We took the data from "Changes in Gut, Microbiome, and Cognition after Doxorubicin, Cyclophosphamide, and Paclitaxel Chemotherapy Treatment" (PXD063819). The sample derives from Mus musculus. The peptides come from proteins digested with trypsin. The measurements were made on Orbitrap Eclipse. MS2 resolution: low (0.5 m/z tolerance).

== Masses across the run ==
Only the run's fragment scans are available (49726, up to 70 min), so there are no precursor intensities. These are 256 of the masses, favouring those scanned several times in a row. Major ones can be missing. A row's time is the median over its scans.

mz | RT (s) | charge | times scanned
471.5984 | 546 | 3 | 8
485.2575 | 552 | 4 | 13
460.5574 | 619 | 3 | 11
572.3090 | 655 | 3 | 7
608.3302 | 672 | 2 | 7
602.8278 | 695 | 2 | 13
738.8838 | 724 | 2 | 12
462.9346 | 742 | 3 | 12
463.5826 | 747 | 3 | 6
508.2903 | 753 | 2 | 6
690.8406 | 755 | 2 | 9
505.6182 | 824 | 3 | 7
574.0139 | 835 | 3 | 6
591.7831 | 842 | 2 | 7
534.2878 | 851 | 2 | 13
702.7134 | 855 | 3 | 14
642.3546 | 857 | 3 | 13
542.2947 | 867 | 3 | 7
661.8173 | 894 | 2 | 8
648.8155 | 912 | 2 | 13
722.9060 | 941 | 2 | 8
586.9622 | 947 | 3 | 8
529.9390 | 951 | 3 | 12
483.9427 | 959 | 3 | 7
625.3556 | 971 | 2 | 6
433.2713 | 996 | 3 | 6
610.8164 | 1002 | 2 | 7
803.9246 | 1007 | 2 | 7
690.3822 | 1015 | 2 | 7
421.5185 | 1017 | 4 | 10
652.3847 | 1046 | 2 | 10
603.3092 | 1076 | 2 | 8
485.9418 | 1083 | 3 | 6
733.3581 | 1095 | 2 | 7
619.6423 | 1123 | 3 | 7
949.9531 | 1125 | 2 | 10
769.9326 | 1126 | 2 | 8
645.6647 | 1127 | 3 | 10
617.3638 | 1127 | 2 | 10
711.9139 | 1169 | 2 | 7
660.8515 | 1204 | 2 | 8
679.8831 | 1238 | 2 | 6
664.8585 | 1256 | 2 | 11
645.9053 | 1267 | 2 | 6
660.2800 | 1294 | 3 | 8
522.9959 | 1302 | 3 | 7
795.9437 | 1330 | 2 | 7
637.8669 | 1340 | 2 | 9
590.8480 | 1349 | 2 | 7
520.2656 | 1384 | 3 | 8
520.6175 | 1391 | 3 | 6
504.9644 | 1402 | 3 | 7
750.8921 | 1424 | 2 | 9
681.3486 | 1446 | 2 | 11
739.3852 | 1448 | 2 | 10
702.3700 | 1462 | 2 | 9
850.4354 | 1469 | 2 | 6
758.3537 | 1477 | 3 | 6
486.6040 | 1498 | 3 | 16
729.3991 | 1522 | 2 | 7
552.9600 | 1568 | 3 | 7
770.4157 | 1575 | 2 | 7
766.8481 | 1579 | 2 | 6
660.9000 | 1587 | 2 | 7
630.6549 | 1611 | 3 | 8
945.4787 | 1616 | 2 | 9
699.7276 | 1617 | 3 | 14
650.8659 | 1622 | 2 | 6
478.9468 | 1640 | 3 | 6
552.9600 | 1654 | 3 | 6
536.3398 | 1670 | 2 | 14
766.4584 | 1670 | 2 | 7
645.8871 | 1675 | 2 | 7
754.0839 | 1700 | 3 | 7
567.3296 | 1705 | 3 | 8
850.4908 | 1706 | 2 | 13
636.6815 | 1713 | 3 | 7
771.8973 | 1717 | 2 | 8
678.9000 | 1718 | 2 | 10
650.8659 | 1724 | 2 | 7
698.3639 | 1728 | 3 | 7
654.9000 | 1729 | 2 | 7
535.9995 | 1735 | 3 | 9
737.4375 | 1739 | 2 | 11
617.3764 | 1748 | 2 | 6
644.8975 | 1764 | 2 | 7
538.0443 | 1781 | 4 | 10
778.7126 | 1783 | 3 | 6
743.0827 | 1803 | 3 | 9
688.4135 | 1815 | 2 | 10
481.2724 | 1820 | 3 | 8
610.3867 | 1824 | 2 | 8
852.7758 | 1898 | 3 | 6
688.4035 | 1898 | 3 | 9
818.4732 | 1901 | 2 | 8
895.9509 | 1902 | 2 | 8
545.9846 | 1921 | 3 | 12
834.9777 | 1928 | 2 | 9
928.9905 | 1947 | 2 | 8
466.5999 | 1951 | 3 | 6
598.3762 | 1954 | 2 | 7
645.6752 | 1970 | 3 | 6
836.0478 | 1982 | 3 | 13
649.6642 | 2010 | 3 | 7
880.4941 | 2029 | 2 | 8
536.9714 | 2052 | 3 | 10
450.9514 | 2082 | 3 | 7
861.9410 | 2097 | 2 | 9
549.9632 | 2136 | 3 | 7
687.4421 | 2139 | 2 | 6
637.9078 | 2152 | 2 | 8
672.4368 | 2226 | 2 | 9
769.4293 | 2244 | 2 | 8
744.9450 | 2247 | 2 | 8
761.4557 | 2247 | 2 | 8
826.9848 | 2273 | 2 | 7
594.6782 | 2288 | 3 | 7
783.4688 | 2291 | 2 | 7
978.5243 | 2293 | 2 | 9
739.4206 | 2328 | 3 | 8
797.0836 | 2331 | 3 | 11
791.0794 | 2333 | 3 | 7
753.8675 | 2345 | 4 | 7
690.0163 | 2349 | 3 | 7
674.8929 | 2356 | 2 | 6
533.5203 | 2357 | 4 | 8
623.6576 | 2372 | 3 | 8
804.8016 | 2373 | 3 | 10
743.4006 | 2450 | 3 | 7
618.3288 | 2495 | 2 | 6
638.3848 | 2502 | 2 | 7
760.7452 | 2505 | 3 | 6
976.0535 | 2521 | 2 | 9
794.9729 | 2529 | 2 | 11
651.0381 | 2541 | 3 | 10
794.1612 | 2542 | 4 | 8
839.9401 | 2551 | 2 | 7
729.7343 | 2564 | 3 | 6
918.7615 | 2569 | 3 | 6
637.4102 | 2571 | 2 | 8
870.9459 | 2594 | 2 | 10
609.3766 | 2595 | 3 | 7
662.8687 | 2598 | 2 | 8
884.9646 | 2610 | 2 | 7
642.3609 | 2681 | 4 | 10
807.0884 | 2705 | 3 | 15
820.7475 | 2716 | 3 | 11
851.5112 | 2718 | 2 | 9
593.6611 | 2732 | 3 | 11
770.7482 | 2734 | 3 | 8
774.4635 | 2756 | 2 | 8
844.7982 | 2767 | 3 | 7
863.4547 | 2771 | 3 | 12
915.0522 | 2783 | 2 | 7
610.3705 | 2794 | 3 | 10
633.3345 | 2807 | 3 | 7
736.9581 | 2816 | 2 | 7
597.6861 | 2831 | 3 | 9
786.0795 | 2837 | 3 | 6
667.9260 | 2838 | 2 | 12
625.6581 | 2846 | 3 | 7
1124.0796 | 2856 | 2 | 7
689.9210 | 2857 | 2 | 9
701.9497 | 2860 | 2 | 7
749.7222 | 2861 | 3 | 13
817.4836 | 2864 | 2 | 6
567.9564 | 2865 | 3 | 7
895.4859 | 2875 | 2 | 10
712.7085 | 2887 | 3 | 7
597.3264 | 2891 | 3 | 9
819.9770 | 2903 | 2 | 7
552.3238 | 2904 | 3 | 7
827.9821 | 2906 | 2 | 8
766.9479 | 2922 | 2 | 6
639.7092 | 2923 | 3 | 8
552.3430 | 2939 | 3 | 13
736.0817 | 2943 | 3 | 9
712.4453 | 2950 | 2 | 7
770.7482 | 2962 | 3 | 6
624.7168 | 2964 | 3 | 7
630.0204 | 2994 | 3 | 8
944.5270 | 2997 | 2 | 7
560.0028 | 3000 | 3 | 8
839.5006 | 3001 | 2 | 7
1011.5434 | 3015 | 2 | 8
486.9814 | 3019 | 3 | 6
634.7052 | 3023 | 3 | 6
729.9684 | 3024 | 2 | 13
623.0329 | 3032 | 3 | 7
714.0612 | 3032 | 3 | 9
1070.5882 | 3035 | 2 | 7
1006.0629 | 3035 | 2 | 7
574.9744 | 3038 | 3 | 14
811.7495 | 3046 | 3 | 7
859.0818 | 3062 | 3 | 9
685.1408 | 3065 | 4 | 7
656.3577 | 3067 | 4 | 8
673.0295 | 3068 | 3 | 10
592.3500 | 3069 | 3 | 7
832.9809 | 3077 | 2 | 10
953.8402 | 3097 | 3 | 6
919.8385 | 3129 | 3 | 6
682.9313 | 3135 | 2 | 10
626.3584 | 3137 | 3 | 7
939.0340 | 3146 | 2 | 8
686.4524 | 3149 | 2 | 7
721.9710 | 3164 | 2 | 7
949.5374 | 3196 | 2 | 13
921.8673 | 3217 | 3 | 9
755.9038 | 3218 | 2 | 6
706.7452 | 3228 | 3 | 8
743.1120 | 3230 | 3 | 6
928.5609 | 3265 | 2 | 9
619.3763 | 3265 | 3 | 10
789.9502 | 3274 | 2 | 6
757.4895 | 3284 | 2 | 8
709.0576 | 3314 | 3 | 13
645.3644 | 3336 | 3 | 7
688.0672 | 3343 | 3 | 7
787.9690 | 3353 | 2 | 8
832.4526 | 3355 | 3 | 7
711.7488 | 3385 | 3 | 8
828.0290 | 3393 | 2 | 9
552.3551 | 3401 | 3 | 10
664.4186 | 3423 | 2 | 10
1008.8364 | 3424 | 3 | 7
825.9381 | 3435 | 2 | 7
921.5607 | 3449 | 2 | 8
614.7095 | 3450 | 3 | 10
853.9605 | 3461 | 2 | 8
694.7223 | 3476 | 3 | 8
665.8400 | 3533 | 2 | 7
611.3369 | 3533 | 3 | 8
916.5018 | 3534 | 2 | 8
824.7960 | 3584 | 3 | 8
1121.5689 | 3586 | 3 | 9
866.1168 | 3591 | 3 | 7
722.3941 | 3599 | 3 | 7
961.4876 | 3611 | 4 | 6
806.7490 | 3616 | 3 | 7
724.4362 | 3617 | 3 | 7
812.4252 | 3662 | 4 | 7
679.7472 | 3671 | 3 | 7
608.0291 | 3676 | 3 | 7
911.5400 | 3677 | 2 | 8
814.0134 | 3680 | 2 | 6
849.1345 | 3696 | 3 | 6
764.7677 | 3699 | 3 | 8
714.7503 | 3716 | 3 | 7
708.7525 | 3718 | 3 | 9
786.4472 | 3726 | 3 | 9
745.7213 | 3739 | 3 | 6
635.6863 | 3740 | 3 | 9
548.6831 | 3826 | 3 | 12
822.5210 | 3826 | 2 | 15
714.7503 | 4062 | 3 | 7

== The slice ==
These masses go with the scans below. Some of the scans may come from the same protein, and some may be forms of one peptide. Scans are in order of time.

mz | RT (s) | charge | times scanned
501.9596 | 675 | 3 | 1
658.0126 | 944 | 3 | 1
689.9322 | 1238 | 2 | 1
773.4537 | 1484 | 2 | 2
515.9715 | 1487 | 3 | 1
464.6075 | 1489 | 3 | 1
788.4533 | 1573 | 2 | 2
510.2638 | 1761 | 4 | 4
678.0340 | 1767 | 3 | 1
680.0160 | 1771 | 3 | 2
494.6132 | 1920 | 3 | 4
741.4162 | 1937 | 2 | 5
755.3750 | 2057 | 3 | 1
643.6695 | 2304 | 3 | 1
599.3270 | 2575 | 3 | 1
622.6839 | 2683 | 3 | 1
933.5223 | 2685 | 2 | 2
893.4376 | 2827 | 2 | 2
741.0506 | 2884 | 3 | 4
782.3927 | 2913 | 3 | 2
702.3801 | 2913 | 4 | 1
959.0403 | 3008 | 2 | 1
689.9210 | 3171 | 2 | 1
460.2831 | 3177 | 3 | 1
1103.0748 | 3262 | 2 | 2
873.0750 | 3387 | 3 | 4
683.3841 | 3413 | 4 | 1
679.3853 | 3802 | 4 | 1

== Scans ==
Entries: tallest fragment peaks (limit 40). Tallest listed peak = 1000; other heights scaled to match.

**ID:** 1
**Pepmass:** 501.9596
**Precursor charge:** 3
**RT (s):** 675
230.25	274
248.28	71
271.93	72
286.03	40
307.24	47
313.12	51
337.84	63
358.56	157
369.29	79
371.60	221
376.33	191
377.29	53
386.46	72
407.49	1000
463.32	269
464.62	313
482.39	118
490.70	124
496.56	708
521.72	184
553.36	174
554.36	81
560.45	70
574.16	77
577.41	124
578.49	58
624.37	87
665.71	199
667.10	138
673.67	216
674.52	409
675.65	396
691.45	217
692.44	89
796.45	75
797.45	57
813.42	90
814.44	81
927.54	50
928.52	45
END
Peptide call: [+229.1629]-RLAAGDNNSK[+229.1629]
Confidence: 0.99
Next best: none close
Marked peaks: y1 +K[+229.1629] (376.33), y2 +S (463.32), y3 +N (577.41), y4 +N (691.45), b1 +[+229.1629]-R (386.46), b6 (813.42), b6++ (407.49), b7 +N (927.54), b7++ (464.62), b8++ +N (521.72), b2-NH3 (482.39), b3-NH3 (553.36), b4-NH3 (624.37), b6-NH3 (796.45), y1 isotope (377.29), b3-NH3 isotope (554.36), y3 isotope (578.49), y4 isotope (692.44)

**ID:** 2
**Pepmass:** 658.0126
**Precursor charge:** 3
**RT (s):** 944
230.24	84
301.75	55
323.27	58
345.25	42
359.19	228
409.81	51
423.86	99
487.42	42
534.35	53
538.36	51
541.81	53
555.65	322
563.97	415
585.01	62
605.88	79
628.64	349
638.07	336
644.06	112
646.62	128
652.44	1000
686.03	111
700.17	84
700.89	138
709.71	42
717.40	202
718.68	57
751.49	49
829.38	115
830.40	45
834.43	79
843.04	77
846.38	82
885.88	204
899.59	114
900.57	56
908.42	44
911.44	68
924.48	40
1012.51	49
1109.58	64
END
Peptide call: [+229.1629]-TRDDEPTC[+57.0215]GRPLGIR
Confidence: 0.99
Next best: none close
Marked peaks: y3 +GIR (345.25), y5 +PL (555.65), y10++ (563.97), y11++ +E (628.64), y12++ +D (686.03), b2 +[+229.1629]-TR (487.42), b3++ +D (301.75), b4 +D (717.40), b4++ (359.19), b5 +E (846.38), b5++ (423.86), b10++ (709.71), b13++ +PLG (843.04), b14++ +I (899.59), y5-NH3 (538.36), y7-NH3 (751.49), y9-NH3 (1012.51), y10-NH3 (1109.58), b5-NH3 (829.38), b10-H2O++ or b4-NH3 (700.17), prec-H2O+++ (652.44), b5-NH3 isotope (830.40)

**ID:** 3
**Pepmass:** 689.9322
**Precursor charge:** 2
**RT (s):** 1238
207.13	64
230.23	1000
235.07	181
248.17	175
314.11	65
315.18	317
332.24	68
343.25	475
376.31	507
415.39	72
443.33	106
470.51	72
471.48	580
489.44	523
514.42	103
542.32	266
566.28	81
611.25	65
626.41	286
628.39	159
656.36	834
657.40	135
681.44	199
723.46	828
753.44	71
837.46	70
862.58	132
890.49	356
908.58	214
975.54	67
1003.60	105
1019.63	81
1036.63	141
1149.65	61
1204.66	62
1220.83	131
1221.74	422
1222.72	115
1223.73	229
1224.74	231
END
Peptide call: [+229.1629]-LQANPHLK[+229.1629]
Confidence: 0.99
Next best: none close
Marked peaks: y1 +K[+229.1629] (376.31), y2 +L (489.44), y3 +H (626.41), y4 +P (723.46), y5 +N (837.46), y6 +A (908.58), y7 +Q (1036.63), b1 +[+229.1629]-L (343.25), b3 +QA (542.32), b4 +N (656.36), b5 +P (753.44), b6 +H (890.49), b7 +L (1003.60), y7-NH3 (1019.63), a1 (315.18), a2 (443.33), a3 (514.42), a4 (628.39), a7 (975.54), b2 or y2-H2O (471.48), b4 isotope (657.40)

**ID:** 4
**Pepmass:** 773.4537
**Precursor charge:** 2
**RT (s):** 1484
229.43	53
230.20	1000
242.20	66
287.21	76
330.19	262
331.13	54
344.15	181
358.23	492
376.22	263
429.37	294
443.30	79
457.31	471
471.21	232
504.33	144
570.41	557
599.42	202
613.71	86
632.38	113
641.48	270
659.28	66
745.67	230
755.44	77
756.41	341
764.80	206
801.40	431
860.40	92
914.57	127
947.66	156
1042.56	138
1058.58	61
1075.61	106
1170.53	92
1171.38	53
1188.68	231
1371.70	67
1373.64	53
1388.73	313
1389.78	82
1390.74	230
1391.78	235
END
Peptide call: [+229.1629]-QLQSDLQQK[+229.1629]
Confidence: 0.99
Next best: none close
Marked peaks: y1 +K[+229.1629] (376.22), y2 +Q (504.33), y3 +Q (632.38), y4 +L (745.67), y5 +D (860.40), y6 +S (947.66), y7 +Q (1075.61), y8 +L (1188.68), b1 +[+229.1629]-Q (358.23), b2 +L (471.21), b3 +Q (599.42), b5 +SD (801.40), b6 +L (914.57), b7 +Q (1042.56), b8 +Q (1170.53), y7-NH3 (1058.58), a1 (330.19), a2 (443.30), b8 isotope (1171.38)

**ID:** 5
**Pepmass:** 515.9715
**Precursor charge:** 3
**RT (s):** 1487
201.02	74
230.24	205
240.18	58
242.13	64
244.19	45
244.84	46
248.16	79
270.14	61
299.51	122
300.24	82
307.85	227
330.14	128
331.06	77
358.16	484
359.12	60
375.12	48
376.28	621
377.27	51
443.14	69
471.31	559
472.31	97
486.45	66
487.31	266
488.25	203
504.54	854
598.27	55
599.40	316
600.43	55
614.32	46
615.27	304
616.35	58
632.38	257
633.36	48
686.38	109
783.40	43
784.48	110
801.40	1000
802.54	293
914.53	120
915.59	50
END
The same neutral mass as scan 4, in a different charge state and at about the same time. Shared peaks include that scan's b1, b2, b3, b5, b6, y1 and y3.
Peptide call: [+229.1629]-QLQSDLQQK[+229.1629]
Confidence: 0.99
Next best: none close
Marked peaks: y1 +K[+229.1629] (376.28), y3 +QQ (632.38), b1 +[+229.1629]-Q (358.16), b2 +L (471.31), b3 +Q (599.40), b3++ (300.24), b4 +S (686.38), b5 +D (801.40), b6 +L (914.53), y2-NH3 (487.31), y3-H2O (614.32), b5-H2O (783.40), a1 (330.14), b1 isotope (359.12), y1 isotope (377.27), b2 isotope (472.31), b3 isotope (600.43), y3 isotope (633.36), b5 isotope (802.54), b6 isotope (915.59)

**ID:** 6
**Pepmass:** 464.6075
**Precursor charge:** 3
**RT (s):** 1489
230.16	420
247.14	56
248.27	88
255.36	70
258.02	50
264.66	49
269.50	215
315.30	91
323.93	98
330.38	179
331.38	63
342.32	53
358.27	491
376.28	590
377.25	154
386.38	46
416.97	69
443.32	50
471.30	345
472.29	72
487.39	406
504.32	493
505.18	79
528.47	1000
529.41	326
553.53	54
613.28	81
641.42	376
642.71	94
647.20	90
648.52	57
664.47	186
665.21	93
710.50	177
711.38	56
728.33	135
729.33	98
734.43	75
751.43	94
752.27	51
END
Peptide call: [+229.1629]-QLGLSC[+57.0215]QK[+229.1629]
Confidence: 0.99
Next best: none close
Marked peaks: y1 +K[+229.1629] (376.28), y2 +Q (504.32), y3 +C[+57.0215] (664.47), y4 +S (751.43), b1 +[+229.1629]-Q (358.27), b2 +L (471.30), b3 +G (528.47), b4 +L (641.42), b5 +S (728.33), a2 (443.32), y1 isotope (377.25), b2 isotope (472.29), y2 isotope (505.18), b3 isotope (529.41), y4 isotope (752.27)

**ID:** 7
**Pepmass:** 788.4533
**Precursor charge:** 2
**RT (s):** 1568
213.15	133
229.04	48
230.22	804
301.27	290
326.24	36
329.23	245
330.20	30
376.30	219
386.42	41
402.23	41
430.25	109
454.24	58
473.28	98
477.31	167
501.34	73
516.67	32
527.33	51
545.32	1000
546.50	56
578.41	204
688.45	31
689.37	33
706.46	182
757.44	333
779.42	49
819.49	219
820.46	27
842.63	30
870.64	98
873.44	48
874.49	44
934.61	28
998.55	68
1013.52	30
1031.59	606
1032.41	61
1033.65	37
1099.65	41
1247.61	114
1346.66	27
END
Peptide call: [+229.1629]-VTDPDIQTTK[+229.1629]
Confidence: 0.99
Next best: none close
Marked peaks: y1 +K[+229.1629] (376.30), y2 +T (477.31), y3 +T (578.41), y4 +Q (706.46), y5 +I (819.49), y6 +D (934.61), y7 +P (1031.59), y9 +TD (1247.61), b1 +[+229.1629]-V (329.23), b2 +T (430.25), b3 +D (545.32), b5 +PD (757.44), b6 +I (870.64), b7 +Q (998.55), b8 +T (1099.65), y4-H2O (688.45), y4-NH3 (689.37), y7-H2O (1013.52), b3-H2O (527.33), a1 (301.27), a2 (402.23), prec-H2O++ (779.42), b3 isotope (546.50), y5 isotope (820.46), y7 isotope (1032.41)

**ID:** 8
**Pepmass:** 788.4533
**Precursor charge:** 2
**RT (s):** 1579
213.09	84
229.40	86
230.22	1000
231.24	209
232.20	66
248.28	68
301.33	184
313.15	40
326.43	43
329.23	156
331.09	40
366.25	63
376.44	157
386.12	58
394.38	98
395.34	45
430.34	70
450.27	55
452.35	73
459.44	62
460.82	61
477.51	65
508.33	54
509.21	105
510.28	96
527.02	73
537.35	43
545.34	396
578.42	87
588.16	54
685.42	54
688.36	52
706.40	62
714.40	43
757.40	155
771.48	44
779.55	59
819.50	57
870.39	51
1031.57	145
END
The same precursor as scan 7 and at about the same time. The peaks in common include that scan's b3, b5, b6, y1, y3, y4, y5 and y7.
Peptide call: [+229.1629]-VTDPDIQTTK[+229.1629]
Confidence: 0.99
Next best: none close
Marked peaks: y1 +K[+229.1629] (376.44), y3 +TT (578.42), y4 +Q (706.40), y5 +I (819.50), y7 +PD (1031.57), b1 +[+229.1629]-V (329.23), b2 +T (430.34), b3 +D (545.34), b5 +PD (757.40), b6 +I (870.39), y4-H2O (688.36), a1 (301.33), prec-H2O++ (779.55)

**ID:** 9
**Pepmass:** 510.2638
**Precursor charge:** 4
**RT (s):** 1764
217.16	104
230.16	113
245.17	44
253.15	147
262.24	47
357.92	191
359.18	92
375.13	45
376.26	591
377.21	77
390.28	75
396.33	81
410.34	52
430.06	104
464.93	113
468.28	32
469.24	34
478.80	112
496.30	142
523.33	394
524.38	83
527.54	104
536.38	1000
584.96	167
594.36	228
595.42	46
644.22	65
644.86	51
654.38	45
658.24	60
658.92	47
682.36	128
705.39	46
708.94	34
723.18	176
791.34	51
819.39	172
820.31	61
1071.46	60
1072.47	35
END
Peptide call: [+229.1629]-EHWHHDPFEAFK[+229.1629]
Confidence: 0.99
Next best: none close
Marked peaks: y1 +K[+229.1629] (376.26), y2 +F (523.33), y2++ (262.24), y3 +A (594.36), b1 +[+229.1629]-E (359.18), b2 +H (496.30), b3 +W (682.36), b4 +H (819.39), b4++ (410.34), b5++ +H (478.80), b6 +D (1071.46), b6++ (536.38), b6+++ (357.92), b7++ +P (584.96), b8++ +F (658.24), b9++ +E (723.18), y4-H2O (705.39), a2 (468.28), a3 (654.38), y1 isotope (377.21), y2 isotope (524.38), y3 isotope (595.42), b4 isotope (820.31), b6 isotope (1072.47)

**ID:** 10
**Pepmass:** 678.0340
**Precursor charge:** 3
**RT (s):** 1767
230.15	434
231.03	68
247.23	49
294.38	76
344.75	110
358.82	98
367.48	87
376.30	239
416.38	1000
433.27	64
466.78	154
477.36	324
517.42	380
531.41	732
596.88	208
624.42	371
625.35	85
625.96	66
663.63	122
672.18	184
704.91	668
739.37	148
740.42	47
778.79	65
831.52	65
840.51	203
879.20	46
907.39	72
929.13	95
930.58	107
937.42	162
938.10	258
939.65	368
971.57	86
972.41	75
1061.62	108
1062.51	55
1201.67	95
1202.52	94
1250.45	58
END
Peptide call: [+229.1629]-K[+229.1629]EDTEMTDFTK[+229.1629]
Confidence: 0.99
Next best: none close
Marked peaks: y1 +K[+229.1629] (376.30), y2 +T (477.36), y3 +F (624.42), y4 +D (739.37), y5 +T (840.51), y6 +M (971.57), y8 +TE (1201.67), b1++ +[+229.1629]-K[+229.1629] (294.38), b2++ +E (358.82), b3 +D (831.52), b3++ (416.38), b4++ +T (466.78), b5 +E (1061.62), b5++ (531.41), b6++ +M (596.88), b8++ +TD (704.91), prec-H2O+++ (672.18), y3 isotope (625.35), y4 isotope (740.42), b5 isotope (1062.51)

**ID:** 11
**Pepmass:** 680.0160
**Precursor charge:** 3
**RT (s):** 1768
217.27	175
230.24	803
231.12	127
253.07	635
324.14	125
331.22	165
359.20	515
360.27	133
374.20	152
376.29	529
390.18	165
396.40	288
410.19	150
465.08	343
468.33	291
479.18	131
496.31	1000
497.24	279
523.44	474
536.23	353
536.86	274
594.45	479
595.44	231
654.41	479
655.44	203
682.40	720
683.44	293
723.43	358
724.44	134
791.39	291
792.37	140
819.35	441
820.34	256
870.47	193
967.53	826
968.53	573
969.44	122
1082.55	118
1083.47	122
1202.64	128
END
The same neutral mass as scan 9, in a different charge state and at about the same time. Shared peaks include scan 9's b2, b3, b4, b4++, b6++, y1, y2 and y3.
Peptide call: [+229.1629]-EHWHHDPFEAFK[+229.1629]
Confidence: 0.99
Next best: none close
Marked peaks: y1 +K[+229.1629] (376.29), y2 +F (523.44), y3 +A (594.45), y4 +E (723.43), y5 +F (870.47), y6 +P (967.53), y7 +D (1082.55), b1 +[+229.1629]-E (359.20), b2 +H (496.31), b3 +W (682.40), b4 +H (819.35), b4++ (410.19), b6++ +HD (536.23), b7+++ +P (390.18), y8-NH3 (1202.64), a1 (331.22), a2 (468.33), a3 (654.41), a4 (791.39), b1 isotope (360.27), b2 isotope (497.24), y3 isotope (595.44), b3 isotope (683.44), y4 isotope (724.44), b4 isotope (820.34), y6 isotope (968.53)

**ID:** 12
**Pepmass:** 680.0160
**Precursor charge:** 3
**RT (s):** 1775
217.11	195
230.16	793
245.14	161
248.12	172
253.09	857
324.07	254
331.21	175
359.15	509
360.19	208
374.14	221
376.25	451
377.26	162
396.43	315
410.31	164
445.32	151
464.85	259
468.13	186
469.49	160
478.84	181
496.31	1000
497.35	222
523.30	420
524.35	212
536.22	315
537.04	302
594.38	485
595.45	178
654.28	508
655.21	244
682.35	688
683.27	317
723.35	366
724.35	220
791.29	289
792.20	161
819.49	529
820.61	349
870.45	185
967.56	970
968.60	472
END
Same precursor as scan 11 and at about the same time. Recurring here: that scan's b4++, b6++, y1, y2, y3, y4, y5 and y6.
Peptide call: [+229.1629]-EHWHHDPFEAFK[+229.1629]
Confidence: 0.99
Next best: none close
Marked peaks: y1 +K[+229.1629] (376.25), y2 +F (523.30), y3 +A (594.38), y4 +E (723.35), y5 +F (870.45), y6 +P (967.56), b1 +[+229.1629]-E (359.15), b2 +H (496.31), b3 +W (682.35), b4 +H (819.49), b4++ (410.31), b5++ +H (478.84), b6++ +D (536.22), a1 (331.21), a3 (654.28), y1 isotope (377.26), b2 isotope (497.35), y3 isotope (595.45), b3 isotope (683.27), y4 isotope (724.35), b4 isotope (820.61), y6 isotope (968.60)

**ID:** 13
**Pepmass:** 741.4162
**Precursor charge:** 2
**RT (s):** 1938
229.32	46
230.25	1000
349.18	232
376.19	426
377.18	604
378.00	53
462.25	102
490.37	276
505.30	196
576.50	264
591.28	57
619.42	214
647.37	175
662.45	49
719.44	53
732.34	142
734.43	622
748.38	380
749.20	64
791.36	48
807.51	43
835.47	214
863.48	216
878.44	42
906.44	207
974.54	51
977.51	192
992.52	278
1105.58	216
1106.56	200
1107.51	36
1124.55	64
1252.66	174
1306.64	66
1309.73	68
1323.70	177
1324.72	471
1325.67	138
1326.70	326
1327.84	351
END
Peptide call: [+229.1629]-FIEDTAAEK[+229.1629]
Confidence: 0.99
Next best: none close
Marked peaks: y1 +K[+229.1629] (376.19), y2 +E (505.30), y3 +A (576.50), y4 +A (647.37), y5 +T (748.38), y6 +D (863.48), y7 +E (992.52), y8 +I (1105.58), b1 +[+229.1629]-F (377.18), b2 +I (490.37), b3 +E (619.42), b4 +D (734.43), b5 +T (835.47), b6 +A (906.44), b7 +A (977.51), b8 +E (1106.56), y7-H2O (974.54), a1 (349.18), a2 (462.25), a3 (591.28), a5 (807.51), a6 (878.44), prec-H2O++ (732.34), b1 isotope (378.00), y5 isotope (749.20), b8 isotope (1107.51)

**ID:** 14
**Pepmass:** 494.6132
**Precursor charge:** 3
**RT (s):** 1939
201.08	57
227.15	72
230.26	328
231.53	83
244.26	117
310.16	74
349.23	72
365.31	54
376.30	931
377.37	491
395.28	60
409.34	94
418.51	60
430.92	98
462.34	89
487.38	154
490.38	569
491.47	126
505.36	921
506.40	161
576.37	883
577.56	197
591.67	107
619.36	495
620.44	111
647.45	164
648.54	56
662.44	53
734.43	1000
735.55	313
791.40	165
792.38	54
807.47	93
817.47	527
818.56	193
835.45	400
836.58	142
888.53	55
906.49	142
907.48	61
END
Same neutral mass as scan 13, at another charge and at about the same time. Recurring here: that scan's b3, b4, b5, b6, y1, y2, y3 and y4.
Peptide call: [+229.1629]-FIEDTAAEK[+229.1629]
Confidence: 0.99
Next best: none close
Marked peaks: y1 +K[+229.1629] (376.30), y2 +E (505.36), y3 +A (576.37), y4 +A (647.45), b2 +[+229.1629]-FI (490.38), b3 +E (619.36), b4 +D (734.43), b5 +T (835.45), b5++ (418.51), b6 +A (906.49), y2-H2O (487.38), b5-H2O (817.47), b5-H2O++ (409.34), b6-H2O (888.53), a1 (349.23), a2 (462.34), b2 isotope (491.47), y2 isotope (506.40), y3 isotope (577.56), b3 isotope (620.44), y4 isotope (648.54), b4 isotope (735.55), b5-H2O isotope (818.56), b5 isotope (836.58), b6 isotope (907.48)

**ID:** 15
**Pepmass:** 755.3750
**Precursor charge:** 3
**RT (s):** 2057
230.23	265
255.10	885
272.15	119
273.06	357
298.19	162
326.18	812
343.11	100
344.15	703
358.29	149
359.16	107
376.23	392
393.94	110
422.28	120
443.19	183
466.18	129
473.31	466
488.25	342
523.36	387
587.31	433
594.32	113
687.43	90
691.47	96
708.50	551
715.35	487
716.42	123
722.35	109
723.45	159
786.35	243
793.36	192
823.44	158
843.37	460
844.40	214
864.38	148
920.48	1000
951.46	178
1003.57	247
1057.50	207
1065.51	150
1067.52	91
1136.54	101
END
Peptide call: [+229.1629]-EEVQAGVDAANSAAQQYQR
Confidence: 0.99
Next best: none close
Marked peaks: y3 +YQR (466.18), y4 +Q (594.32), y5 +Q (722.35), y6 +A (793.36), y7 +A (864.38), y8 +S (951.46), y9 +N (1065.51), y10 +A (1136.54), b2 +[+229.1629]-EE (488.25), b3 +V (587.31), b4 +Q (715.35), b4++ (358.29), b5 +A (786.35), b6 +G (843.37), b6++ (422.28), b8 +VD (1057.50), b4 isotope (716.42), b6 isotope (844.40)

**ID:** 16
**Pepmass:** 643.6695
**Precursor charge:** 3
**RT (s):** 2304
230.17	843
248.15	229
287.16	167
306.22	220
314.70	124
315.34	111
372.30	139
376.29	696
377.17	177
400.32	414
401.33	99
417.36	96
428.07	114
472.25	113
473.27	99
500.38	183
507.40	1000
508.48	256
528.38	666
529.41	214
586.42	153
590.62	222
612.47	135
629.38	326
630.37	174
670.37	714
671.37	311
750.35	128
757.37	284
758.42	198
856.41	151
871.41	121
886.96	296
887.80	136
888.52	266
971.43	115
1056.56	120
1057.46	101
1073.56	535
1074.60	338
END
Peptide call: [+229.1629]-GLQTQNSDWYMK[+229.1629]
Confidence: 0.99
Next best: none close
Marked peaks: y1 +K[+229.1629] (376.29), y2 +M (507.40), y3 +Y (670.37), y4 +W (856.41), y5 +D (971.43), b1 +[+229.1629]-G (287.16), b2 +L (400.32), b3 +Q (528.38), b4 +T (629.38), b4++ (315.34), b5 +Q (757.37), b6 +N (871.41), b8 +SD (1073.56), b8-NH3 (1056.56), a2 (372.30), a3 (500.38), y1 isotope (377.17), b2 isotope (401.33), y2 isotope (508.48), b3 isotope (529.41), y3 isotope (671.37), b8-NH3 isotope (1057.46), b8 isotope (1074.60)

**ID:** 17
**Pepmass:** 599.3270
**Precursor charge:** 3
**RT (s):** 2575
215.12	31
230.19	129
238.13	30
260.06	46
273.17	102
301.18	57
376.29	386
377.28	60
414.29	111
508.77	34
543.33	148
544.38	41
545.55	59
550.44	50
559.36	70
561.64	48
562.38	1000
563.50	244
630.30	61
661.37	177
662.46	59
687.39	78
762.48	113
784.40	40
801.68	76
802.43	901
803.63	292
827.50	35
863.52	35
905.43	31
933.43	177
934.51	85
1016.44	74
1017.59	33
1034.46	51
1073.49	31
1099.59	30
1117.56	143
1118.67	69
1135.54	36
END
Peptide call: [+229.1629]-ALESGDMTTVWK[+229.1629]
Confidence: 0.99
Next best: none close
Marked peaks: y1 +K[+229.1629] (376.29), y2 +W (562.38), y3 +V (661.37), y4 +T (762.48), y5 +T (863.52), b1 +[+229.1629]-A (301.18), b2 +L (414.29), b3 +E (543.33), b4 +S (630.30), b5 +G (687.39), b6 +D (802.43), b7 +M (933.43), b8 +T (1034.46), b9 +T (1135.54), b6-H2O (784.40), b8-H2O (1016.44), b8-H2O++ (508.77), b9-H2O (1117.56), b9-H2O++ (559.36), a1 (273.17), y1 isotope (377.28), y2 isotope (563.50), y3 isotope (662.46), b7 isotope (934.51), b8-H2O isotope (1017.59), b9-H2O isotope (1118.67)

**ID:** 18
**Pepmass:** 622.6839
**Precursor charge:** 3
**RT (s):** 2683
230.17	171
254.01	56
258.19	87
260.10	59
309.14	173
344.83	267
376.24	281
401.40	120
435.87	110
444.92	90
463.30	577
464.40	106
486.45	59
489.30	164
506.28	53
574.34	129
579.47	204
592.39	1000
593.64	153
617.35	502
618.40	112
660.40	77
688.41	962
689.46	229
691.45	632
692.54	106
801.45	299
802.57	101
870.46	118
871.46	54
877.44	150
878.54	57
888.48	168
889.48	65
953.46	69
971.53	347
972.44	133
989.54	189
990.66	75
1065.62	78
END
Peptide call: [+229.1629]-TSAQAISTWVESK[+229.1629]
Confidence: 0.99
Next best: none close
Marked peaks: y1 +K[+229.1629] (376.24), y2 +S (463.30), y3 +E (592.39), y4 +V (691.45), y5 +W (877.44), y7 +ST (1065.62), b3 +[+229.1629]-TSA (489.30), b4 +Q (617.35), b4++ (309.14), b5 +A (688.41), b5++ (344.83), b6 +I (801.45), b6++ (401.40), b7 +S (888.48), b7++ (444.92), b8 +T (989.54), y3-H2O (574.34), b7-H2O (870.46), b7-H2O++ (435.87), b8-H2O (971.53), b8-H2O++ (486.45), b9-H2O++ (579.47), a5 (660.40), y2 isotope (464.40), b4 isotope (618.40), y4 isotope (692.54), b6 isotope (802.57), y5 isotope (878.54), b7 isotope (889.48), b8-H2O isotope (972.44), b8 isotope (990.66)

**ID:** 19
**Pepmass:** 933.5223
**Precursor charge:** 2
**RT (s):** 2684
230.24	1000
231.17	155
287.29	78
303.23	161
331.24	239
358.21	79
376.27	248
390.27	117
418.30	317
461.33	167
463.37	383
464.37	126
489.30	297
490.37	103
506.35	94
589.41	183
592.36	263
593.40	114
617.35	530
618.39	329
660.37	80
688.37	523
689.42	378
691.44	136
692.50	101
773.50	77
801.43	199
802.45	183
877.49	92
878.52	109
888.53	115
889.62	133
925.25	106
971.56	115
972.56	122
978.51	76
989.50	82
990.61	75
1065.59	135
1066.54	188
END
Same neutral mass as scan 18, in a different charge state and at about the same time. The peaks in common include that scan's b7, b8, y1, y2, y3, y4, y5 and y7.
Peptide call: [+229.1629]-TSAQAISTWVESK[+229.1629]
Confidence: 0.99
Next best: none close
Marked peaks: y1 +K[+229.1629] (376.27), y2 +S (463.37), y3 +E (592.36), y4 +V (691.44), y5 +W (877.49), y6 +T (978.51), y7 +S (1065.59), b1 +[+229.1629]-T (331.24), b2 +S (418.30), b3 +A (489.30), b4 +Q (617.35), b5 +A (688.37), b6 +I (801.43), b7 +S (888.53), b8 +T (989.50), y1-H2O (358.21), b8-H2O (971.56), b8-NH3 (972.56), a1 (303.23), a2 (390.27), a3 (461.33), a4 (589.41), a5 (660.37), a6 (773.50), y2 isotope (464.37), b3 isotope (490.37), y3 isotope (593.40)

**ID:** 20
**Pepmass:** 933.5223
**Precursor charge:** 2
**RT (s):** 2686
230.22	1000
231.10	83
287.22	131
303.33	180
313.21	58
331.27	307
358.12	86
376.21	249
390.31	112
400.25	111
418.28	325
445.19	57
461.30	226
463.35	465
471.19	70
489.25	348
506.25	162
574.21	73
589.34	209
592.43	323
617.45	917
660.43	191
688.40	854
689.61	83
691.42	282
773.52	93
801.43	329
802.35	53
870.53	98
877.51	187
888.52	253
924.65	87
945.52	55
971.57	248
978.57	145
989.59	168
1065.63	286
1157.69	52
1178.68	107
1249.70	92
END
Same precursor as scan 19 and at about the same time. Recurring here: scan 19's b8, y1, y2, y3, y4, y5, y6 and y7.
Peptide call: [+229.1629]-TSAQAISTWVESK[+229.1629]
Confidence: 0.99
Next best: none close
Marked peaks: y1 +K[+229.1629] (376.21), y2 +S (463.35), y3 +E (592.43), y4 +V (691.42), y5 +W (877.51), y6 +T (978.57), y7 +S (1065.63), y8 +I (1178.68), y9 +A (1249.70), b1 +[+229.1629]-T (331.27), b2 +S (418.28), b3 +A (489.25), b4 +Q (617.45), b5 +A (688.40), b6 +I (801.43), b7 +S (888.52), b8 +T (989.59), y2-H2O (445.19), y3-H2O (574.21), b2-H2O (400.25), b3-H2O (471.19), b7-H2O (870.53), b8-H2O (971.57), b9-H2O (1157.69), a1 (303.33), a2 (390.31), a3 (461.30), a4 (589.34), a5 (660.43), a6 (773.52), prec-H2O++ (924.65), b6 isotope (802.35)

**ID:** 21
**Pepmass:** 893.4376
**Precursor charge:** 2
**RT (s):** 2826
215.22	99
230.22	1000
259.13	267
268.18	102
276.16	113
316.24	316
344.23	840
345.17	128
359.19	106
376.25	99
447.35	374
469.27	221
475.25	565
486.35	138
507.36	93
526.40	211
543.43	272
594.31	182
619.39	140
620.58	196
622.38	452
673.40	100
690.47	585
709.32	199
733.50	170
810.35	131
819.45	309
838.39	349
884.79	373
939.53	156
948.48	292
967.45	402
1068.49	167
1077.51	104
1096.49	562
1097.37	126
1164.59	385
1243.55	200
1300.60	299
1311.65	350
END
Peptide call: [+229.1629]-NMFSEEEFGPLTR
Confidence: 0.99
Next best: none close
Marked peaks: y2 +TR (276.16), y4 +PL (486.35), y5 +G (543.43), y6 +F (690.47), y7 +E (819.45), y8 +E (948.48), y9 +E (1077.51), y10 +S (1164.59), y11 +F (1311.65), b1 +[+229.1629]-N (344.23), b2 +M (475.25), b3 +F (622.38), b4 +S (709.32), b5 +E (838.39), b6 +E (967.45), b7 +E (1096.49), b8 +F (1243.55), b9 +G (1300.60), y2-NH3 (259.13), y4-NH3 (469.27), y5-NH3 (526.40), y6-NH3 (673.40), a1 (316.24), a2 (447.35), a3 (594.31), a5 (810.35), a7 (1068.49), prec-H2O++ (884.79), b7 isotope (1097.37)

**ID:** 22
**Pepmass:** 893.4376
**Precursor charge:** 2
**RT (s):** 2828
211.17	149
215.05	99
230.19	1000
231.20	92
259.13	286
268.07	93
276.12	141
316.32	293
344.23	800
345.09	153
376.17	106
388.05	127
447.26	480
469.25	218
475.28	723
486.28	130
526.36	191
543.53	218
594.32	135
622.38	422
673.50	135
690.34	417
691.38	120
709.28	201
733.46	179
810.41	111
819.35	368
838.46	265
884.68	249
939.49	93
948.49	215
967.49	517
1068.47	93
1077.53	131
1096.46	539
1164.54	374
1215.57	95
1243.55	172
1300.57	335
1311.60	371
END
The same precursor as scan 21 and at about the same time. Recurring here: that scan's y2, y4, y6, y7, y8, y9, y10 and y11.
Peptide call: [+229.1629]-NMFSEEEFGPLTR
Confidence: 0.99
Next best: none close
Marked peaks: y2 +TR (276.12), y4 +PL (486.28), y6 +FG (690.34), y7 +E (819.35), y8 +E (948.49), y9 +E (1077.53), y10 +S (1164.54), y11 +F (1311.60), b1 +[+229.1629]-N (344.23), b2 +M (475.28), b3 +F (622.38), b4 +S (709.28), b5 +E (838.46), b6 +E (967.49), b7 +E (1096.46), b8 +F (1243.55), b9 +G (1300.57), y2-NH3 (259.13), y4-NH3 (469.25), y5-NH3 (526.36), a1 (316.32), a2 (447.26), a3 (594.32), a5 (810.41), a6 (939.49), a7 (1068.47), a8 (1215.57), prec-H2O++ (884.68)

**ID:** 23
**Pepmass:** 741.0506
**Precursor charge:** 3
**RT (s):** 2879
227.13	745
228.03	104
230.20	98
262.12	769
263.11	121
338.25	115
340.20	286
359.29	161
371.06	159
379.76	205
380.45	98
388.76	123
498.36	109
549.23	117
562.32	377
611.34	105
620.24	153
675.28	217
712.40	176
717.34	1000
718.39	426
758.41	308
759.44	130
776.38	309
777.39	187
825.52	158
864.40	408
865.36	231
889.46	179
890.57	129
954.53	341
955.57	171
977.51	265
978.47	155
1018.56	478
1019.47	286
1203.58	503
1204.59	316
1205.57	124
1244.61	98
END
Peptide call: [+229.1629]-AM[+15.9949]NLTLEPEIFPAATDSR
Confidence: 0.99
Next best: none close
Marked peaks: y2 +SR (262.12), y5 +ATD (549.23), y6 +A (620.24), y7 +P (717.34), y7++ (359.29), y8 +F (864.40), y9 +I (977.51), y11 +PE (1203.58), b3 +[+229.1629]-AM[+15.9949]N (562.32), b4 +L (675.28), b4++ (338.25), b5 +T (776.38), b5++ (388.76), b6 +L (889.46), b7 +E (1018.56), b9 +PE (1244.61), b5-H2O (758.41), y7 isotope (718.39), b5-H2O isotope (759.44), b5 isotope (777.39), y8 isotope (865.36), b6 isotope (890.57), y9 isotope (978.47), b7 isotope (1019.47), y11 isotope (1204.59)

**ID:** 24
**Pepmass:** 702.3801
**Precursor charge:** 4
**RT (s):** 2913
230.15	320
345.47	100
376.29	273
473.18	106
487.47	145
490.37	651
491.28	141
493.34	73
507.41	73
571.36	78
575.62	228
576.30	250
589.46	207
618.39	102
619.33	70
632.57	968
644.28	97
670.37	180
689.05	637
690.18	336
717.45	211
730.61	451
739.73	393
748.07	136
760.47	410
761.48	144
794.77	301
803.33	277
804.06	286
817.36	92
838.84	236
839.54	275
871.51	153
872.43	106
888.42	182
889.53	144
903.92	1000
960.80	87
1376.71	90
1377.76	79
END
Peptide call: [+229.1629]-ERDVYEELLTQAEIQGNVNK[+229.1629]
Confidence: 0.99
Next best: none close
Marked peaks: y1 +K[+229.1629] (376.29), y2 +N (490.37), y3 +V (589.46), y5 +GN (760.47), y6 +Q (888.42), b8++ (632.57), b9 +L (1376.71), b9++ (689.05), b10++ +T (739.73), b11++ +Q (803.33), b12++ +A (838.84), b13++ +E (903.92), y3-H2O (571.36), y6-NH3 (871.51), b10-H2O++ (730.61), y2 isotope (491.28), y5 isotope (761.48), y6-NH3 isotope (872.43), b9 isotope (1377.76)

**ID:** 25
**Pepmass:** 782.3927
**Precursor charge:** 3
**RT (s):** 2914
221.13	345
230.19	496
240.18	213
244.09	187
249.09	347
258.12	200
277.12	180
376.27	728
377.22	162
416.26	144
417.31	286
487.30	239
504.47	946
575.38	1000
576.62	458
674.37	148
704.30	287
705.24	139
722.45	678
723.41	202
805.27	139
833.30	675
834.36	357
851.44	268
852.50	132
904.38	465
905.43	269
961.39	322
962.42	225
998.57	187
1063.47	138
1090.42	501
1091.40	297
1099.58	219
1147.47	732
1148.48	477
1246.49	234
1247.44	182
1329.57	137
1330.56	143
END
Peptide call: [+229.1629]-WC[+57.0215]QEAGEGVTFEFAQK[+229.1629]
Confidence: 0.99
Next best: none close
Marked peaks: y1 +K[+229.1629] (376.27), y2 +Q (504.47), y3 +A (575.38), y4 +F (722.45), y5 +E (851.44), y6 +F (998.57), y7 +T (1099.58), b1 +[+229.1629]-W (416.26), b3 +C[+57.0215]Q (704.30), b4 +E (833.30), b5 +A (904.38), b6 +G (961.39), b7 +E (1090.42), b8 +G (1147.47), b9 +V (1246.49), b10++ +T (674.37), y2-NH3 (487.30), b10-H2O (1329.57), b10-NH3 (1330.56), a4 (805.27), b4++ or y5-H2O++ (417.31), y1 isotope (377.22), b3 isotope (705.24), y4 isotope (723.41), b4 isotope (834.36), y5 isotope (852.50), b5 isotope (905.43), b6 isotope (962.42), b7 isotope (1091.40), b8 isotope (1148.48), b9 isotope (1247.44)

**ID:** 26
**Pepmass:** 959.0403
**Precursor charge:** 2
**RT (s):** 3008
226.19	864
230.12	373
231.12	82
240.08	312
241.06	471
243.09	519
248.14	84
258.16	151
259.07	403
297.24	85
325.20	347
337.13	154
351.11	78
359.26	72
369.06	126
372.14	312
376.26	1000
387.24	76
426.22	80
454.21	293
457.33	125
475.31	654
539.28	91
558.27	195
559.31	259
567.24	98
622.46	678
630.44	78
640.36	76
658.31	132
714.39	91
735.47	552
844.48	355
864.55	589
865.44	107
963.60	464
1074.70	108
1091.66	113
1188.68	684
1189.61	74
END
Peptide call: [+229.1629]-EVATVDGLEQK[+229.1629]NR
Confidence: 0.90
Next best: none close
Marked peaks: y8 (1188.68), b1 +[+229.1629]-E (359.26), b4 +VAT (630.44), b6 +VD (844.48), y8 isotope (1189.61)

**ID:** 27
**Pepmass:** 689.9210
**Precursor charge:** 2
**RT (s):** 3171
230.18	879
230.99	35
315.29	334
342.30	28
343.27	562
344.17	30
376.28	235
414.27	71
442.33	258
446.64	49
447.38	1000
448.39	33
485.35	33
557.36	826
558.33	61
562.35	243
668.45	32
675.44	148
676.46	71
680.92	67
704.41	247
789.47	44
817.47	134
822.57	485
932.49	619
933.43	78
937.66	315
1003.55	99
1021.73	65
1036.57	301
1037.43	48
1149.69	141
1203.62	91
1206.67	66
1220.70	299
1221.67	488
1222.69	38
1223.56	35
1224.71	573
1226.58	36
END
Peptide call: [+229.1629]-LVDFLDAK[+229.1629]
Confidence: 0.99
Next best: none close
Marked peaks: y1 +K[+229.1629] (376.28), y2 +A (447.38), y3 +D (562.35), y4 +L (675.44), y5 +F (822.57), y6 +D (937.66), y7 +V (1036.57), b1 +[+229.1629]-L (343.27), b2 +V (442.33), b3 +D (557.36), b4 +F (704.41), b5 +L (817.47), b6 +D (932.49), b7 +A (1003.55), a1 (315.29), a2 (414.27), a5 (789.47), prec-H2O++ (680.92), y2 isotope (448.39), b3 isotope (558.33), b6 isotope (933.43), y7 isotope (1037.43)

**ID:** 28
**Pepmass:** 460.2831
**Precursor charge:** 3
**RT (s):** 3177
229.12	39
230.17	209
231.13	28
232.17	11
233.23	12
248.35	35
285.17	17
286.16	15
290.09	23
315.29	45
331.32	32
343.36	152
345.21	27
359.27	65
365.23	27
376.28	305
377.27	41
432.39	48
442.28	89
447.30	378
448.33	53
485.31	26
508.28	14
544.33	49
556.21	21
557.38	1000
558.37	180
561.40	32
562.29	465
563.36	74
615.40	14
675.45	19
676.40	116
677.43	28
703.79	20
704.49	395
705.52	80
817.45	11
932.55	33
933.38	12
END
Same neutral mass as scan 27, in a different charge state and at about the same time. The peaks in common include scan 27's b3, b4, b5, b6, y1, y2, y3 and y4.
Peptide call: [+229.1629]-LVDFLDAK[+229.1629]
Confidence: 0.99
Next best: none close
Marked peaks: y1 +K[+229.1629] (376.28), y2 +A (447.30), y3 +D (562.29), y4 +L (675.45), b1 +[+229.1629]-L (343.36), b2 +V (442.28), b3 +D (557.38), b4 +F (704.49), b5 +L (817.45), b6 +D (932.55), y1-NH3 (359.27), y3-H2O (544.33), a1 (315.29), a4 (676.40), y1 isotope (377.27), y2 isotope (448.33), b3 isotope (558.37), y3 isotope (563.36), b4 isotope (705.52), b6 isotope (933.38)

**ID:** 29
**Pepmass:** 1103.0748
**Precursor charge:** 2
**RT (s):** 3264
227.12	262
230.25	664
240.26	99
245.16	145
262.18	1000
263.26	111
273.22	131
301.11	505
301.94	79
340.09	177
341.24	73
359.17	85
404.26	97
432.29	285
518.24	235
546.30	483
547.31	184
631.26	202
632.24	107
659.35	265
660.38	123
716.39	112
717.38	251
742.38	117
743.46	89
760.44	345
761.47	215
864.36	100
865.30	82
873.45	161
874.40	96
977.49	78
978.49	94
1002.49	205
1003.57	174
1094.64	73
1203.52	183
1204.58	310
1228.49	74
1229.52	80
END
Compared with scan 23, the neutral mass is about 15.99 Da lighter. The peaks in common include that scan's y2, y7, y8, y9 and y11. Moved by the same mass: scan 23's b3 to 546.30, b4 to 659.35, b5 to 760.44, b6 to 873.45, b7 to 1002.49.
Peptide call: [+229.1629]-AMNLTLEPEIFPAATDSR
Confidence: 0.99
Next best: none close
Marked peaks: y2 +SR (262.18), y7 (717.38), y8 +F (864.36), y9 +I (977.49), y11 +PE (1203.52), b1 +[+229.1629]-A (301.11), b2 +M (432.29), b3 +N (546.30), b4 +L (659.35), b5 +T (760.44), b6 +L (873.45), b7 +E (1002.49), b9 +PE (1228.49), y2-NH3 (245.16), y3-H2O (359.17), b5-H2O (742.38), a1 (273.22), a2 (404.26), a3 (518.24), b3 isotope (547.31), b4 isotope (660.38), b5 isotope (761.47), b6 isotope (874.40)

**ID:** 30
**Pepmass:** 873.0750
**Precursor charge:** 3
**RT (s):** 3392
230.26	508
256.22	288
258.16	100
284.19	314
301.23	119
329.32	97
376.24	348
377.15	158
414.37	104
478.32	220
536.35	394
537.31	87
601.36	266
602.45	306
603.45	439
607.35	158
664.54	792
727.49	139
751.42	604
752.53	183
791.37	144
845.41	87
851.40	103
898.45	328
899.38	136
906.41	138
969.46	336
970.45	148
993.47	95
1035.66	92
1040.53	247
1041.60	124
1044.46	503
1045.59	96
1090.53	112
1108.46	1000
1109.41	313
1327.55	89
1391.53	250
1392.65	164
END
Peptide call: [+229.1629]-M[+15.9949]TPTDDSDPWWAAFSGAC[+57.0215]K[+229.1629]
Confidence: 0.99
Next best: none close
Marked peaks: y1 +K[+229.1629] (376.24), y2 +C[+57.0215] (536.35), y3 +A (607.35), y4 +G (664.54), y5 +S (751.42), y6 +F (898.45), y7 +A (969.46), y8 +A (1040.53), b2 +[+229.1629]-M[+15.9949]T (478.32), b5 +PTD (791.37), b6 +D (906.41), b7 +S (993.47), b8 +D (1108.46), b9++ +P (603.45), b10 +W (1391.53), b8-H2O (1090.53), b13-H2O++ (851.40), y2 isotope (537.31), y5 isotope (752.53), y6 isotope (899.38), y7 isotope (970.45), b8 isotope (1109.41), b10 isotope (1392.65)

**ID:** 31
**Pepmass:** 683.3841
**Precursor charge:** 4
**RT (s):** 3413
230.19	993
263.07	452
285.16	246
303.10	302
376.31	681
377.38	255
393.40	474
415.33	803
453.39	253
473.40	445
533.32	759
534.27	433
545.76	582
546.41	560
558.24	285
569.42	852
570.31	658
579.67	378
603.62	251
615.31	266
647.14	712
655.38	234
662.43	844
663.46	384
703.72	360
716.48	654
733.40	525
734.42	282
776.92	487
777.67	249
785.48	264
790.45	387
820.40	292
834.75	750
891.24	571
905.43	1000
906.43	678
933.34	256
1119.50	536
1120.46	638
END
Peptide call: [+229.1629]-ANPGFSM[+15.9949]LDFLSDK[+229.1629]PFIK[+229.1629]
Confidence: 0.99
Next best: none close
Marked peaks: y1 +K[+229.1629] (376.31), y4 +PFI (733.40), y6++ +DK[+229.1629] (603.62), y7++ +S (647.14), y8++ +L (703.72), y9++ +F (776.92), y10++ +D (834.75), y11++ +L (891.24), b2 +[+229.1629]-AN (415.33), b4 +PG (569.42), b4++ (285.16), b5 +F (716.48), b6-H2O (785.48), y4 isotope (734.42)

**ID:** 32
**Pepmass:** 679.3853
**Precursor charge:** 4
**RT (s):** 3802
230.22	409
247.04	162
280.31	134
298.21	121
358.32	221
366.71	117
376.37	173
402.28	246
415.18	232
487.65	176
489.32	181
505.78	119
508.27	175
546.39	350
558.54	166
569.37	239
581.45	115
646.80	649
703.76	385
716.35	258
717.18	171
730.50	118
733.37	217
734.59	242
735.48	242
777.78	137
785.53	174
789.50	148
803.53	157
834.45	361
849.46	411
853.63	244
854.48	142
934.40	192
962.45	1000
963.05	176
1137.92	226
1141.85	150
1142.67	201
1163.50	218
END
Against scan 31, the neutral mass is about 16.00 Da lighter. Shared peaks include scan 31's b2, b4, b5, y1, y4 and y10++.
Peptide call: [+229.1629]-ANPGFSMLDFLSDK[+229.1629]PFIK[+229.1629]
Confidence: 0.99
Next best: none close
Marked peaks: y1 +K[+229.1629] (376.37), y2 +I (489.32), y4 +PF (733.37), y10++ (834.45), b2 +[+229.1629]-AN (415.18), b4 +PG (569.37), b5 +F (716.35), b6 +S (803.53), b6++ (402.28), b7 +M (934.40), y7++ or b10-H2O++ (646.80)

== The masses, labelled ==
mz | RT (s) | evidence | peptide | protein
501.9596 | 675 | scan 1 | [+229.1629]-RLAAGDNNSK[+229.1629] | Iqgap1
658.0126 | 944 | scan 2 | [+229.1629]-TRDDEPTC[+57.0215]GRPLGIR | Apmap
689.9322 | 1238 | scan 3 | [+229.1629]-LQANPHLK[+229.1629] | Acy1
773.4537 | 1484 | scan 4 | [+229.1629]-QLQSDLQQK[+229.1629] | Iqgap1
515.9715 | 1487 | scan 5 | [+229.1629]-QLQSDLQQK[+229.1629] | Iqgap1
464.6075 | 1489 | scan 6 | [+229.1629]-QLGLSC[+57.0215]QK[+229.1629] | Acy1
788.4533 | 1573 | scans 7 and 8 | [+229.1629]-VTDPDIQTTK[+229.1629] | Serpini2
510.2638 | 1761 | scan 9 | [+229.1629]-EHWHHDPFEAFK[+229.1629] | Acy1
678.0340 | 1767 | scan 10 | [+229.1629]-K[+229.1629]EDTEMTDFTK[+229.1629] | Serpini2
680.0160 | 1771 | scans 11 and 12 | [+229.1629]-EHWHHDPFEAFK[+229.1629] | Acy1
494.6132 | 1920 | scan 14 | [+229.1629]-FIEDTAAEK[+229.1629] | Acy1
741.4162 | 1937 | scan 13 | [+229.1629]-FIEDTAAEK[+229.1629] | Acy1
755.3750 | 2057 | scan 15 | [+229.1629]-EEVQAGVDAANSAAQQYQR | Iqgap1
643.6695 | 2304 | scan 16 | [+229.1629]-GLQTQNSDWYMK[+229.1629] | Iqgap1
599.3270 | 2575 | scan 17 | [+229.1629]-ALESGDMTTVWK[+229.1629] | Iqgap1
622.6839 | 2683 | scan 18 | [+229.1629]-TSAQAISTWVESK[+229.1629] | Serpini2
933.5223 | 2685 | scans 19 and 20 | [+229.1629]-TSAQAISTWVESK[+229.1629] | Serpini2
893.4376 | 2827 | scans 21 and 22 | [+229.1629]-NMFSEEEFGPLTR | Serpini2
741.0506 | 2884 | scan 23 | [+229.1629]-AM[+15.9949]NLTLEPEIFPAATDSR | Acy1
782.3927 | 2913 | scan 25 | [+229.1629]-WC[+57.0215]QEAGEGVTFEFAQK[+229.1629] | Acy1
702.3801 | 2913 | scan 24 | [+229.1629]-ERDVYEELLTQAEIQGNVNK[+229.1629] | Iqgap1
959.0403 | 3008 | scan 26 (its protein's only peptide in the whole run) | [+229.1629]-EVATVDGLEQK[+229.1629]NR | Ddx18 (rests on one peptide)
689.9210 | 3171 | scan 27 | [+229.1629]-LVDFLDAK[+229.1629] | Serpini2
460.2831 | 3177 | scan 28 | [+229.1629]-LVDFLDAK[+229.1629] | Serpini2
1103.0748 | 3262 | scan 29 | [+229.1629]-AMNLTLEPEIFPAATDSR | Acy1
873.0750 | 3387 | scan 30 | [+229.1629]-M[+15.9949]TPTDDSDPWWAAFSGAC[+57.0215]K[+229.1629] | Acy1
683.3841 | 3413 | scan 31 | [+229.1629]-ANPGFSM[+15.9949]LDFLSDK[+229.1629]PFIK[+229.1629] | Apmap
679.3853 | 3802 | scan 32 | [+229.1629]-ANPGFSMLDFLSDK[+229.1629]PFIK[+229.1629] | Apmap

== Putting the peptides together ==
- Scans 1, 4, 5, 15, 16, 17 and 24: 6 peptides of Ras GTPase-activating-like protein IQGAP1 (Iqgap1, Q9JKF1). These scans cover residues 283-302, 337-357, 369-387, 466-477 and 675-684 of its 1657 residues.
- Scans 2, 31 and 32: 2 peptides of Adipocyte plasma membrane-associated protein (Apmap, Q9D7N9). These scans cover residues 141-155 and 324-341 of its 415 residues.
- Scans 3, 6, 9, 11, 12, 13, 14, 23, 25, 29 and 30: 7 peptides of Aminoacylase-1 (Acy1, Q99JW2). These scans cover residues 44-51, 89-100, 210-218, 237-244, 293-308 and 314-350 of its 408 residues.
- Scans 7, 8, 10, 18, 19, 20, 21, 22, 27 and 28: 5 peptides of Serpin I2 (Serpini2, Q9JK88). These scans cover residues 137-157, 164-176, 195-205 and 389-398 of its 405 residues.